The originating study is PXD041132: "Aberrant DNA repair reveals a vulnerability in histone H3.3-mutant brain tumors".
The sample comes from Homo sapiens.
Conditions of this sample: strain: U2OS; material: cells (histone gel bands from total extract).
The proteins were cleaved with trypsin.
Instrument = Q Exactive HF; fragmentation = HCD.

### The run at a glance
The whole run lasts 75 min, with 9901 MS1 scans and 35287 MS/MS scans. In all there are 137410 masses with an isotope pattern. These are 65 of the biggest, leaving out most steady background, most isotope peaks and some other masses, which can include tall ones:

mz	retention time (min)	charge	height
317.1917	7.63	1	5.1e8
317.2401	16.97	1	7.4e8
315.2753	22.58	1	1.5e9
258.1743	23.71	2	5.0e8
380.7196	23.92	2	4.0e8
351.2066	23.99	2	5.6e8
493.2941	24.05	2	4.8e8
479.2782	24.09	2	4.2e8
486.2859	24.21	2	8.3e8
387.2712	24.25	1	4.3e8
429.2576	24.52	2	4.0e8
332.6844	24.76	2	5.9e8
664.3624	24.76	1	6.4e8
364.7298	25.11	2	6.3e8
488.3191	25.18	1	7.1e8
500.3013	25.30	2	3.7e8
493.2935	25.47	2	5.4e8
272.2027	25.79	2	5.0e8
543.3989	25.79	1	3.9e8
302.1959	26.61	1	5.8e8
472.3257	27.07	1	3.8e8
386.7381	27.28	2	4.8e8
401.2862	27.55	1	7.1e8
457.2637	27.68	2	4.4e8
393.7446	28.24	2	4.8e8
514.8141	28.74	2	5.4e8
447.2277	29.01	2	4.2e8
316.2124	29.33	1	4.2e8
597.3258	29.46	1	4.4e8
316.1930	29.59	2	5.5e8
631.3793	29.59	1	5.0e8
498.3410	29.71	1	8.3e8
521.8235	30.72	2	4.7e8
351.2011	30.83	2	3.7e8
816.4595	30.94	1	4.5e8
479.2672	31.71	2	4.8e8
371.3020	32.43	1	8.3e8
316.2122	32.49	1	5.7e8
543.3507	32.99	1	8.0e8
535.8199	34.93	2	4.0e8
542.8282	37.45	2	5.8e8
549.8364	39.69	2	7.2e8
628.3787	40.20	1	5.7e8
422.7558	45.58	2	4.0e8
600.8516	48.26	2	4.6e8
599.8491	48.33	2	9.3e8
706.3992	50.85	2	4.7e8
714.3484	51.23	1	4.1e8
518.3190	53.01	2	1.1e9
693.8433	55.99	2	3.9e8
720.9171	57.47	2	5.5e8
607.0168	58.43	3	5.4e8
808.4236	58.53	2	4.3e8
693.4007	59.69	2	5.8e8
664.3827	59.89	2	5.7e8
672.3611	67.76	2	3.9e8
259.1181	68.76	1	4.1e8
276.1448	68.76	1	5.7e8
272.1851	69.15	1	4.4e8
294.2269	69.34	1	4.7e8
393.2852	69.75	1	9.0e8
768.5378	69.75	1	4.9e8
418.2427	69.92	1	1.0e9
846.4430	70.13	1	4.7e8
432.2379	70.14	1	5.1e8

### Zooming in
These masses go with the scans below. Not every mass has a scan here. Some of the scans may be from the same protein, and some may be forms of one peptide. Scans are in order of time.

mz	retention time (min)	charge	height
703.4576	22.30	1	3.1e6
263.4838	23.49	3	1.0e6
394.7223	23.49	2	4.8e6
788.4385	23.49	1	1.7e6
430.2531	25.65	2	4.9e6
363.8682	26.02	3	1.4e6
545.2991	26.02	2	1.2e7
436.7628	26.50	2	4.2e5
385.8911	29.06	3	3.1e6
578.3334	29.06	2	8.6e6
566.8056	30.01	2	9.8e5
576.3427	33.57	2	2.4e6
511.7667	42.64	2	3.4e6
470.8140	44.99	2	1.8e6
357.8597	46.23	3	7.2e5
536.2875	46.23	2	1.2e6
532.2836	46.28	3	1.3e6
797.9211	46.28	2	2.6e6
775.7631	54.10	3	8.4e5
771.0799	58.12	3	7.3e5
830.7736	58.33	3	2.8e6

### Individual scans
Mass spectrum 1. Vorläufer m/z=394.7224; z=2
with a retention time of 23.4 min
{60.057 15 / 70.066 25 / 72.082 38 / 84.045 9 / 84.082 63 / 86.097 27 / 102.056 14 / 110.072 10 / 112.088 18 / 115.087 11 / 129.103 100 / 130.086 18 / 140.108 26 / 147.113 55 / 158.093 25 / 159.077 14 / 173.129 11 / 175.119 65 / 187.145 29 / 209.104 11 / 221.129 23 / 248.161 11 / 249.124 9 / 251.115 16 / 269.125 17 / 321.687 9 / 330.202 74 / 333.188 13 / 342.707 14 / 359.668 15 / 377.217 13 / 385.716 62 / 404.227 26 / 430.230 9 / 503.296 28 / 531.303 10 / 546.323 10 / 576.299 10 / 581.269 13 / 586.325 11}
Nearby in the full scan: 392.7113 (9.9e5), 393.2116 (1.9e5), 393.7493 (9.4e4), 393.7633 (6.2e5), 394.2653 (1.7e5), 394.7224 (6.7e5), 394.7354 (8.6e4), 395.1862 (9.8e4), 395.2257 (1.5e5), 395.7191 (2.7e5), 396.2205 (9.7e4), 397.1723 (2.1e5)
Fragment ions: {"175.119": "y1 +R", "333.188": "y3 +SA", "404.227": "y4 +A", "503.296": "y5 +V", "330.202": "y6^2 +R", "158.093": "y1-NH3", "321.687": "y6-NH3^2", "269.125": "b2-NH3", "102.056": "a1", "385.716": "prec-H2O^2", "72.082": "V immonium", "84.045": "E-H2O immonium", "112.088": "R-NH3 immonium"}
Candidate: ERVASAR
ID confidence: 99%
Source protein: Perilipin-3 (PLIN3, O60664)

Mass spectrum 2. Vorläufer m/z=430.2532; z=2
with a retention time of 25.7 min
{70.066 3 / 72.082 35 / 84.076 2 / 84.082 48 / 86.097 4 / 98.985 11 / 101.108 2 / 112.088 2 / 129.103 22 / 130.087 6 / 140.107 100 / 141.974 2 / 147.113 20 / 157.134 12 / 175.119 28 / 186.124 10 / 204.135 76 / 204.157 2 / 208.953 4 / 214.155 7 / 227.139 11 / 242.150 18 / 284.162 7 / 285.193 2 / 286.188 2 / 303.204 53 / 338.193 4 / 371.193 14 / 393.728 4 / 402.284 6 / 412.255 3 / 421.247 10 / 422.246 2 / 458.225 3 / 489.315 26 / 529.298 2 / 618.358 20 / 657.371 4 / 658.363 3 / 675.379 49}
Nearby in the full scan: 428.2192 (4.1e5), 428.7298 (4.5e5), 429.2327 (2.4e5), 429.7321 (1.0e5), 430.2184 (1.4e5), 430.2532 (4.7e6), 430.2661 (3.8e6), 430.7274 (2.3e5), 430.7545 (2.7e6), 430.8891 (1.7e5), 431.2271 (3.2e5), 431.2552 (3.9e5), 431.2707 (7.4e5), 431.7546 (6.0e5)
Fragment ions: {"175.119": "y1 +R", "402.284": "y3 +KV", "489.315": "y4 +S", "618.358": "y5 +E", "242.150": "b2 +QL", "371.193": "b3 +E", "458.225": "b4 +S", "214.155": "a2", "421.247": "prec-H2O^2", "72.082": "V immonium", "84.082": "K-NH3 immonium", "86.097": "L/I immonium", "101.108": "K immonium", "112.088": "R-NH3 immonium"}
Candidate: QLESKVR
ID confidence: 30%
Alternative assignments: QLSERVK (confidence 5%)
More than one peptide fits the precursor and some of the fragments.
Source protein: N-alpha-acetyltransferase 40 (NAA40, Q86UY6) (or a close relative), if the peptide is right

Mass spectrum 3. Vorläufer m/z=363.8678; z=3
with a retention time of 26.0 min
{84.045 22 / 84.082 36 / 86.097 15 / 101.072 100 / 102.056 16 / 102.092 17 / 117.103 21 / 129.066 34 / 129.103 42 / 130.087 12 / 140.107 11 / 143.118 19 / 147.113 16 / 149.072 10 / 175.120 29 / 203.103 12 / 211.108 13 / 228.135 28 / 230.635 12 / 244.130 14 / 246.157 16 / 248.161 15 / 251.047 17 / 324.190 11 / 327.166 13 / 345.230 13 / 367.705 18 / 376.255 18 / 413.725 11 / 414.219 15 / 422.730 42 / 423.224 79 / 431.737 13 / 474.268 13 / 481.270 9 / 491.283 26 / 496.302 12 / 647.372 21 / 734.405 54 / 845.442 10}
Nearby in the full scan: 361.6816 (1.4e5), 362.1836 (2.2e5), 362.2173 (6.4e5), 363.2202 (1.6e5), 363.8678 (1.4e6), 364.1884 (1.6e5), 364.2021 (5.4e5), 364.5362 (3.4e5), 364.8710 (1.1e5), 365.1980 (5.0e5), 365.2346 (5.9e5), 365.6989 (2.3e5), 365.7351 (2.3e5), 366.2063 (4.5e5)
Fragment ions: {"147.113": "y1 +K", "248.161": "y2 +T", "376.255": "y3 +K", "491.283": "y4 +D", "647.372": "y6 +GV", "324.190": "y6^2", "734.405": "y7 +S", "367.705": "y7^2", "431.737": "y8^2 +Q", "481.270": "y9^2 +V", "129.066": "b2 +GA", "228.135": "b3 +V", "129.103": "y1-H2O", "130.087": "y1-NH3", "845.442": "y8-NH3", "422.730": "y8-H2O^2", "423.224": "y8-NH3^2", "101.072": "a2", "244.130": "internal-DK", "84.045": "Q-NH3 immonium", "84.082": "K-NH3 immonium"}
Candidate: GAVQSGVDKTK
ID confidence: 99%
Source protein: Perilipin-3 (PLIN3, O60664)

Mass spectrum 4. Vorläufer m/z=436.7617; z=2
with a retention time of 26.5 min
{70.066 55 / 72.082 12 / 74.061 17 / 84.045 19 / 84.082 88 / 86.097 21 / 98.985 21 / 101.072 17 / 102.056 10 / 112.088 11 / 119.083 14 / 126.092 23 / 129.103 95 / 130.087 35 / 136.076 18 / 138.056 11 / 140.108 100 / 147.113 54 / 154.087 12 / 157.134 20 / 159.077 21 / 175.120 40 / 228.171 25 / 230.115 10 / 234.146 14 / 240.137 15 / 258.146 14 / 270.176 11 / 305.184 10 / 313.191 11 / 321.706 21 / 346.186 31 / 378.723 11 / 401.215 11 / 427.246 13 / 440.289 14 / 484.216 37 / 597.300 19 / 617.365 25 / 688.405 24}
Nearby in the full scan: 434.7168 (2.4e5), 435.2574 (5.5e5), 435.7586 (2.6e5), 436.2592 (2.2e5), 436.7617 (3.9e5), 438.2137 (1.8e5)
Fragment ions: {"147.113": "y1 +K", "234.146": "y2 +S", "305.184": "y3 +A", "617.365": "y5 +K(+56.03)Q", "688.405": "y6 +A", "440.289": "b3 +K(+56.03)AK(+56.03)", "129.103": "y1-H2O", "130.087": "y1-NH3", "157.134": "a1", "228.171": "a2", "84.045": "Q-NH3 immonium", "84.082": "K-NH3 immonium", "101.072": "Q immonium"}
Candidate: K(+56.03)AK(+56.03)QASK
ID confidence: 70%
Alternative assignments: (+56.03)-KAK(+56.03)QASK (confidence 15%)
Positional isomers that this scan does not fully resolve.
Source protein: Large ribosomal subunit protein eL24 (RPL24, P83731)

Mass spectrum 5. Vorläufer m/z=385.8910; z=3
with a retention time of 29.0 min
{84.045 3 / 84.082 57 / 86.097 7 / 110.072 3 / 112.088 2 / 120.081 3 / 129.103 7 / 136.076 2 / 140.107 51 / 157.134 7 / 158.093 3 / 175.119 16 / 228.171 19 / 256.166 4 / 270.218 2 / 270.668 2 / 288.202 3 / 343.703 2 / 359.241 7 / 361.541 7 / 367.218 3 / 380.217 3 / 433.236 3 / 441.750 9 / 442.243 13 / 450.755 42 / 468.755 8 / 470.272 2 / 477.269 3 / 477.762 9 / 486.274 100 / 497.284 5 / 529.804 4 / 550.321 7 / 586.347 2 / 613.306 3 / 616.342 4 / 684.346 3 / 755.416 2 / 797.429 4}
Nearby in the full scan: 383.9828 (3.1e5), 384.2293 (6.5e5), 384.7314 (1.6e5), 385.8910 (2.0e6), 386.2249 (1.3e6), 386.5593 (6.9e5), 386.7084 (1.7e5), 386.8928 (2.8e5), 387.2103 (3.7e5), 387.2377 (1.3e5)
Fragment ions: {"175.119": "y1 +R", "288.202": "y2 +I", "359.241": "y3 +A", "616.342": "y5 +EQ", "450.755": "y7^2 +QR", "486.274": "y8^2 +A", "256.166": "b2 +K(+56.03)A", "270.668": "b4^2 +QR", "797.429": "b6 +EQ", "158.093": "y1-NH3", "470.272": "y4-NH3", "755.416": "y6-NH3", "441.750": "y7-H2O^2", "442.243": "y7-NH3^2", "477.269": "y8-H2O^2", "477.762": "y8-NH3^2", "157.134": "a1", "228.171": "a2", "380.217": "prec-NH3^3", "84.045": "E-H2O immonium", "86.097": "L/I immonium", "112.088": "R-NH3 immonium"}
Candidate: K(+56.03)AQREQAIR
ID confidence: 85%
Source protein: Large ribosomal subunit protein eL24 (RPL24, P83731)

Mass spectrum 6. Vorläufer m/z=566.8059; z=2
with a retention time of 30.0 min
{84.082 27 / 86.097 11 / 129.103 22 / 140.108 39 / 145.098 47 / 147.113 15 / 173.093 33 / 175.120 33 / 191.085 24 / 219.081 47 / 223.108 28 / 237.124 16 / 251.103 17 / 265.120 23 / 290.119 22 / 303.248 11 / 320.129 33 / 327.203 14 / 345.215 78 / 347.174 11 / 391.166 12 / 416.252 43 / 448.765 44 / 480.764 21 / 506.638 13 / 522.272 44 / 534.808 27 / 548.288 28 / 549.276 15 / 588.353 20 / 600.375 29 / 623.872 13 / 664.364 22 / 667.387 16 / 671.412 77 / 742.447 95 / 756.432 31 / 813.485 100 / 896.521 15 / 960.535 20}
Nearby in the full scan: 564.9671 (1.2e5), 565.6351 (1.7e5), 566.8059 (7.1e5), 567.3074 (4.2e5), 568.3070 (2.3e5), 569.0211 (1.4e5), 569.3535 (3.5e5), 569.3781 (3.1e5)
Fragment ions: {"147.113": "y1 +K", "345.215": "y3 +PT", "416.252": "y4 +A", "600.375": "y5 +K(+56.03)", "671.412": "y6 +A", "742.447": "y7 +A", "813.485": "y8 +A", "480.764": "y9^2 +M(+15.99)", "173.093": "b2 +TA", "320.129": "b3 +M(+15.99)", "391.166": "b4 +A", "129.103": "y1-H2O", "327.203": "y3-H2O", "896.521": "y9-CH4SO", "448.765": "y9-CH4SO^2", "145.098": "a2", "534.808": "prec-CH4SO^2", "191.085": "internal-AM(+15.99)-CO", "219.081": "internal-AM(+15.99)", "290.119": "internal-AM(+15.99)A", "84.082": "K-NH3 immonium"}
Candidate: TAM(+15.99)AAAK(+56.03)APTK
ID confidence: 90%
Source protein: Large ribosomal subunit protein eL24 (RPL24, P83731)

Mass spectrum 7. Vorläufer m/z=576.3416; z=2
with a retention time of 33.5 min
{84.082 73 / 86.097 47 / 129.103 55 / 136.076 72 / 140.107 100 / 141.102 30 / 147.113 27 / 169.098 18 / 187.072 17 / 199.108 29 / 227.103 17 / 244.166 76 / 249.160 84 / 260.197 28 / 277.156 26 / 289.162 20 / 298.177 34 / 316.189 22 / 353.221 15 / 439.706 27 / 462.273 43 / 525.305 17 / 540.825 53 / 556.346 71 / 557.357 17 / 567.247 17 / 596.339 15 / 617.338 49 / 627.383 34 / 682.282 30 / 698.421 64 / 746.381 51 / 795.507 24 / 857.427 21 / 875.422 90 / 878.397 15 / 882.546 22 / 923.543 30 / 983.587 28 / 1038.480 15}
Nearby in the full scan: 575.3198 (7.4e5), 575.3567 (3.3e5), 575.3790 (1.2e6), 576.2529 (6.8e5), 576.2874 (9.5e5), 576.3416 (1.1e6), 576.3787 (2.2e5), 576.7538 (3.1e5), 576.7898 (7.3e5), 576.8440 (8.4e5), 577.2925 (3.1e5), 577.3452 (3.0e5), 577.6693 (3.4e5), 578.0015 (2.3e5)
Fragment ions: {"147.113": "y1 +K", "556.346": "y4 +PK(+56.03)Q", "627.383": "y5 +A", "698.421": "y6 +A", "882.546": "y7 +K(+56.03)", "983.587": "y8 +T", "540.825": "y9^2 +P", "169.098": "b2 +AP", "525.305": "b5 +TK(+56.03)A", "596.339": "b6 +A", "129.103": "y1-H2O", "141.102": "a2", "353.221": "internal-APK(+56.03)", "84.082": "K-NH3 immonium"}
Candidate: APTK(+56.03)AAPK(+56.03)QK
ID confidence: 90%
Source protein: Large ribosomal subunit protein eL24 (RPL24, P83731)

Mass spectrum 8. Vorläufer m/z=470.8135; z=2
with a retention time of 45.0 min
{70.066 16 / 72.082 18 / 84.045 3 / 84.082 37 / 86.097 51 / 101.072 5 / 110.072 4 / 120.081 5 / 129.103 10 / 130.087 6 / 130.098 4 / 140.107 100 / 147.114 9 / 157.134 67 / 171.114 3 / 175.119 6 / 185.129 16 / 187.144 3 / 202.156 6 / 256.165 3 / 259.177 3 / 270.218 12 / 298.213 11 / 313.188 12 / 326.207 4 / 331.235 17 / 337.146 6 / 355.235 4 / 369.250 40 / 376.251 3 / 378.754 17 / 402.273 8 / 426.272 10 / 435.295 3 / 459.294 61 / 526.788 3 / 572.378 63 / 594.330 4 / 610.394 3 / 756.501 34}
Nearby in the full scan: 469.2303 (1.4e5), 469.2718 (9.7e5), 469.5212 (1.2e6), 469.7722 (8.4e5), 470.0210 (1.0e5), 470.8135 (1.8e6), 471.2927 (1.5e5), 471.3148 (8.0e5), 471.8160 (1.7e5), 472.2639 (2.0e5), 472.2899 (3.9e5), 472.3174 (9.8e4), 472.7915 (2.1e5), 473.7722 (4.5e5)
Fragment ions: {"147.114": "y1 +K", "331.235": "y2 +K(+56.03)", "402.273": "y3 +A", "459.294": "y4 +G", "572.378": "y5 +L", "756.501": "y6 +K(+56.03)", "378.754": "y6^2", "435.295": "y7^2 +L", "185.129": "b2 +AL", "369.250": "b3 +K(+56.03)", "610.394": "b6 +LGA", "129.103": "y1-H2O", "130.087": "y1-NH3", "157.134": "a2", "171.114": "internal-LG", "256.165": "internal-AK(+56.03)", "270.218": "internal-LK(+56.03)-CO", "298.213": "internal-LK(+56.03)", "313.188": "internal-GAK(+56.03)", "355.235": "internal-K(+56.03)LG", "426.272": "internal-K(+56.03)LGA", "84.082": "K-NH3 immonium", "86.097": "L/I immonium"}
Candidate: ALK(+56.03)LGAK(+56.03)K
ID confidence: 90%
Source protein: Argininosuccinate synthase (ASS1, P00966)

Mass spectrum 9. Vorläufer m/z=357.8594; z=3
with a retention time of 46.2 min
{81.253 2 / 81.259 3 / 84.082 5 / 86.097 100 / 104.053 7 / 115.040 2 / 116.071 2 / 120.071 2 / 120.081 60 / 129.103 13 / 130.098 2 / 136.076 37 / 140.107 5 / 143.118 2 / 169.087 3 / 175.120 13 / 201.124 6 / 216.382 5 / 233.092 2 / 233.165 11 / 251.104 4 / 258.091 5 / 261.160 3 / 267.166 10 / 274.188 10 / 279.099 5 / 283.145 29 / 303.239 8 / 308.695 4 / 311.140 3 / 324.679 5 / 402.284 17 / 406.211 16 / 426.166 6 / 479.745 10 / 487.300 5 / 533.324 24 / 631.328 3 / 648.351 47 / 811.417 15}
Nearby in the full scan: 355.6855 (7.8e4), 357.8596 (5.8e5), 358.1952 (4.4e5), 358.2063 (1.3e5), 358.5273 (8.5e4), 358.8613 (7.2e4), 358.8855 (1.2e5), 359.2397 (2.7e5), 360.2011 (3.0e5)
Fragment ions: {"175.120": "y1 +R", "274.188": "y2 +V", "402.284": "y3 +K", "533.324": "y4 +M", "267.166": "y4^2", "648.351": "y5 +D", "324.679": "y5^2", "811.417": "y6 +Y", "406.211": "y6^2", "479.745": "y7^2 +F", "261.160": "b2 +IF", "631.328": "y5-NH3", "233.165": "a2", "251.104": "internal-YD-CO", "279.099": "internal-YD", "283.145": "internal-FY-CO", "311.140": "internal-FY", "426.166": "internal-FYD", "84.082": "K-NH3 immonium", "86.097": "L/I immonium", "104.053": "M immonium", "120.081": "F immonium", "136.076": "Y immonium"}
Candidate: IFYDMKVR
ID confidence: 99%
Source protein: Destrin (DSTN, P60981)

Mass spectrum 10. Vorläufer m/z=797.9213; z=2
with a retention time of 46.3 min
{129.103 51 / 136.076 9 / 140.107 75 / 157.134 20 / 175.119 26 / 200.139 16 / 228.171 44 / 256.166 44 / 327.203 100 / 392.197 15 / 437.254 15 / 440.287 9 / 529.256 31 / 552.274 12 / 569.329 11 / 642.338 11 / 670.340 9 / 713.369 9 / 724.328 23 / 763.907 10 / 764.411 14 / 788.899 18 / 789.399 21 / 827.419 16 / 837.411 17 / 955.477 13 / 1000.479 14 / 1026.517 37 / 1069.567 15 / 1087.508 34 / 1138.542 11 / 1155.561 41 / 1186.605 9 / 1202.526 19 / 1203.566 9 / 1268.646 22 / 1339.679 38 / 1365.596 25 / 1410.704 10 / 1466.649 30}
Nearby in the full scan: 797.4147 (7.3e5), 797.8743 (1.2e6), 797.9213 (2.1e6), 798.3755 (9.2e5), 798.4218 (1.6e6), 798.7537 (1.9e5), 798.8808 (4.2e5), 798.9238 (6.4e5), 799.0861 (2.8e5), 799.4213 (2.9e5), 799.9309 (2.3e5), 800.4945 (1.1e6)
Fragment ions: {"392.197": "y3 +NMK", "529.256": "y4 +H", "642.338": "y5 +L", "713.369": "y6 +A", "827.419": "y7 +N", "955.477": "y8 +Q", "1026.517": "y9 +A", "1155.561": "y10 +E", "1268.646": "y11 +L", "1339.679": "y12 +A", "670.340": "y12^2", "1410.704": "y13 +A", "256.166": "b2 +K(+56.03)A", "327.203": "b3 +A", "440.287": "b4 +L", "569.329": "b5 +E", "129.103": "y1-H2O", "1138.542": "y10-NH3", "157.134": "a1", "228.171": "a2", "789.399": "prec-NH3^2"}
Candidate: K(+56.03)AALEAQNALHNMK
ID confidence: 90%
Source protein: CUGBP Elav-like family member 1 (CELF1, Q92879)

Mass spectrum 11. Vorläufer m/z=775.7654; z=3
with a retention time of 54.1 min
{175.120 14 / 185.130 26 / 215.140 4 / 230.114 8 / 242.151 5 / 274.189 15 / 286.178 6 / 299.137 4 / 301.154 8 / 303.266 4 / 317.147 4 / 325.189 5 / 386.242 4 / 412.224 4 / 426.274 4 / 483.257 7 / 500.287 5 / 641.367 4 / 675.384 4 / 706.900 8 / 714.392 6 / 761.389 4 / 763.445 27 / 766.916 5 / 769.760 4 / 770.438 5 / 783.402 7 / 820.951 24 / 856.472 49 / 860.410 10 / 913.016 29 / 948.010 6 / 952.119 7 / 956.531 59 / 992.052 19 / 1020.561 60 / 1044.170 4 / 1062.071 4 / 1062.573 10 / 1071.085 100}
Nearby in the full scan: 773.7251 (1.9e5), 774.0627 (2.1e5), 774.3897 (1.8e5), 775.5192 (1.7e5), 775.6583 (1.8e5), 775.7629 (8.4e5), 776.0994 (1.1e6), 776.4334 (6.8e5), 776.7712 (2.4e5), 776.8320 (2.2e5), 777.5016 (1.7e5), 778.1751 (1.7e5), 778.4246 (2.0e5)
Fragment ions: {"175.120": "y1 +R", "274.189": "y2 +V", "500.287": "y4 +PE", "706.900": "y11^2", "763.445": "y12^2 +I", "820.951": "y13^2 +D", "856.472": "y14^2 +A", "913.016": "y15^2 +L", "956.531": "y16^2 +S", "992.052": "y17^2 +A", "1020.561": "y18^2 +G", "1071.085": "y19^2 +T", "714.392": "y19^3", "185.130": "b2 +AI", "286.178": "b3 +T", "948.010": "y16-NH3^2", "1062.071": "y19-H2O^2", "1062.573": "y19-NH3^2", "325.189": "b4-H2O", "483.257": "b6-H2O", "769.760": "prec-H2O^3", "215.140": "internal-IT", "230.114": "internal-TGA", "317.147": "internal-TGAS"}
Candidate: AITGASLADIMAK(+56.03)RNQKPEVR
ID confidence: 60%
Alternative assignments: AITGASLADIMAKRNQK(+56.03)PEVR (confidence 25%)
Positional isomers that this scan does not fully resolve.
Source protein: Large ribosomal subunit protein eL24 (RPL24, P83731)

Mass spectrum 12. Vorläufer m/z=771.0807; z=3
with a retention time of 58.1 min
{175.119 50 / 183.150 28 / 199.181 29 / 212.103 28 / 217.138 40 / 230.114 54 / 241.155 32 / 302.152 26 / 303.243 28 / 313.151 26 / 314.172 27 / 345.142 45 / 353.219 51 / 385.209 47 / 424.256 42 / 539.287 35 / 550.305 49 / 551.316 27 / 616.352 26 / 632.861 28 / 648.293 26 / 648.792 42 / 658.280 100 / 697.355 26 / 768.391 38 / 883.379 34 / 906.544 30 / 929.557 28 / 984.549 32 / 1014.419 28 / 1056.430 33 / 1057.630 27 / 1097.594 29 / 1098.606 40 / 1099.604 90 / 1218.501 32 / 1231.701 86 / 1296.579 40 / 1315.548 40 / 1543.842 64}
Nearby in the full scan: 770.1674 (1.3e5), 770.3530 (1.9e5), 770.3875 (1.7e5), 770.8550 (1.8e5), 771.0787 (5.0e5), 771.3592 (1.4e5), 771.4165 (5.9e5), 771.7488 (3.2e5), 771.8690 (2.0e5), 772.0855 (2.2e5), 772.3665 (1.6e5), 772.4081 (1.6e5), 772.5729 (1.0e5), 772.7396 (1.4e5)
Fragment ions: {"551.316": "y4", "1231.701": "y10", "616.352": "y10^2", "1543.842": "y13 +PNT", "230.114": "b2 +TQ", "345.142": "b3 +D", "697.355": "b6 +PAK(+56.03)", "768.391": "b7 +A", "212.103": "b2-H2O", "313.151": "internal-PNT", "353.219": "internal-PAK(+56.03)", "424.256": "internal-PAK(+56.03)A"}
Candidate: TQDPAK(+56.03)APNTPDILEIEFKK
ID confidence: 40%
Source protein: Argininosuccinate synthase (ASS1, P00966), if the peptide is right

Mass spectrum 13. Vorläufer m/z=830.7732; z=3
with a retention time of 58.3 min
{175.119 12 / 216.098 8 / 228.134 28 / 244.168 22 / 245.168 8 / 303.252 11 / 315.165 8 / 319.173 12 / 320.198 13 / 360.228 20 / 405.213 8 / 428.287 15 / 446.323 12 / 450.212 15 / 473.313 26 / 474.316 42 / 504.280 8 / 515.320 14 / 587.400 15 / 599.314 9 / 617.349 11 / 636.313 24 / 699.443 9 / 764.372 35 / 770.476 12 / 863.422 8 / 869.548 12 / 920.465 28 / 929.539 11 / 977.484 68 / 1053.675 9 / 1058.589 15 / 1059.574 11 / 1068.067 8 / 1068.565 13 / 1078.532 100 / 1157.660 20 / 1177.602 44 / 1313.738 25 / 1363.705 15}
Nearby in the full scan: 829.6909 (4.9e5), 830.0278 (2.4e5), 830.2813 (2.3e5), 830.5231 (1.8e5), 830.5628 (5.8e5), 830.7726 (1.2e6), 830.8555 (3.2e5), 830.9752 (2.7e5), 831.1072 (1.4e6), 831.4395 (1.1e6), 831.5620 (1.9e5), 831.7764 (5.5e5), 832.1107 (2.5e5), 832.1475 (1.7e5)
Fragment ions: {"175.119": "y1 +R", "319.173": "y3 +GS", "450.212": "y4 +M", "636.313": "y6 +SV", "764.372": "y7 +Q", "920.465": "y9 +GV", "977.484": "y10 +G", "1078.532": "y11 +T", "1177.602": "y12 +V", "1363.705": "y14 +SV", "1068.067": "y21^2", "228.134": "b3 +GAV", "599.314": "b7", "216.098": "internal-QS", "315.165": "internal-VQS", "1068.565": "y21^2 M+1"}
Candidate: GAVQSGVDKTK(+56.03)SVVTGGVQSVMGSR
ID confidence: 55%
Alternative assignments: GAVQSGVDK(+56.03)TKSVVTGGVQSVMGSR (confidence 35%)
Positional isomers that this scan does not fully resolve.
Source protein: Perilipin-3 (PLIN3, O60664)

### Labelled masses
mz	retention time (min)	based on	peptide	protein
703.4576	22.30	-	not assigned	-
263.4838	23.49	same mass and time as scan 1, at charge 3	ERVASAR	PLIN3
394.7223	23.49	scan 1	ERVASAR	PLIN3
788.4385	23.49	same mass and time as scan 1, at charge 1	ERVASAR	PLIN3
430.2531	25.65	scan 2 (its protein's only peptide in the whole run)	QLESKVR (only a guess)	NAA40 (or a close relative), if the peptide is right (rests on one peptide)
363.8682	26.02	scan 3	GAVQSGVDKTK	PLIN3
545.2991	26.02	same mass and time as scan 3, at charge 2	GAVQSGVDKTK	PLIN3
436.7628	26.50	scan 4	K(+56.03)AK(+56.03)QASK (site uncertain)	RPL24
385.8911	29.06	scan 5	K(+56.03)AQREQAIR	RPL24
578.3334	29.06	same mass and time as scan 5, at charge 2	K(+56.03)AQREQAIR	RPL24
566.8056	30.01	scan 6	TAM(+15.99)AAAK(+56.03)APTK	RPL24
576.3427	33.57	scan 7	APTK(+56.03)AAPK(+56.03)QK	RPL24
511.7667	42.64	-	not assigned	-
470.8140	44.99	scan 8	ALK(+56.03)LGAK(+56.03)K	ASS1
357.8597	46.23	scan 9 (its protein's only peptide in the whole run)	IFYDMKVR	DSTN (rests on one peptide)
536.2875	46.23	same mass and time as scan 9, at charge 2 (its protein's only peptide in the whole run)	IFYDMKVR	DSTN (rests on one peptide)
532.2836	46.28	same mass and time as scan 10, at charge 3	K(+56.03)AALEAQNALHNMK	CELF1
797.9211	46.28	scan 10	K(+56.03)AALEAQNALHNMK	CELF1
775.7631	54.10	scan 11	AITGASLADIMAK(+56.03)RNQKPEVR (site uncertain)	RPL24
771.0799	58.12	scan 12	TQDPAK(+56.03)APNTPDILEIEFKK (only a guess)	ASS1, if the peptide is right
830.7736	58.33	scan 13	GAVQSGVDKTK(+56.03)SVVTGGVQSVMGSR (site uncertain)	PLIN3

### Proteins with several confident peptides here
- Scans 1, 3 and 13: 3 peptides of Perilipin-3 (PLIN3, O60664). These scans cover residues 156-180 and 392-398 of its 434 residues.
- Scans 4, 5, 6, 7 and 11: 5 peptides of Large ribosomal subunit protein eL24 (RPL24, P83731). These scans cover residues 81-110, 117-123 and 125-141 of its 157 residues.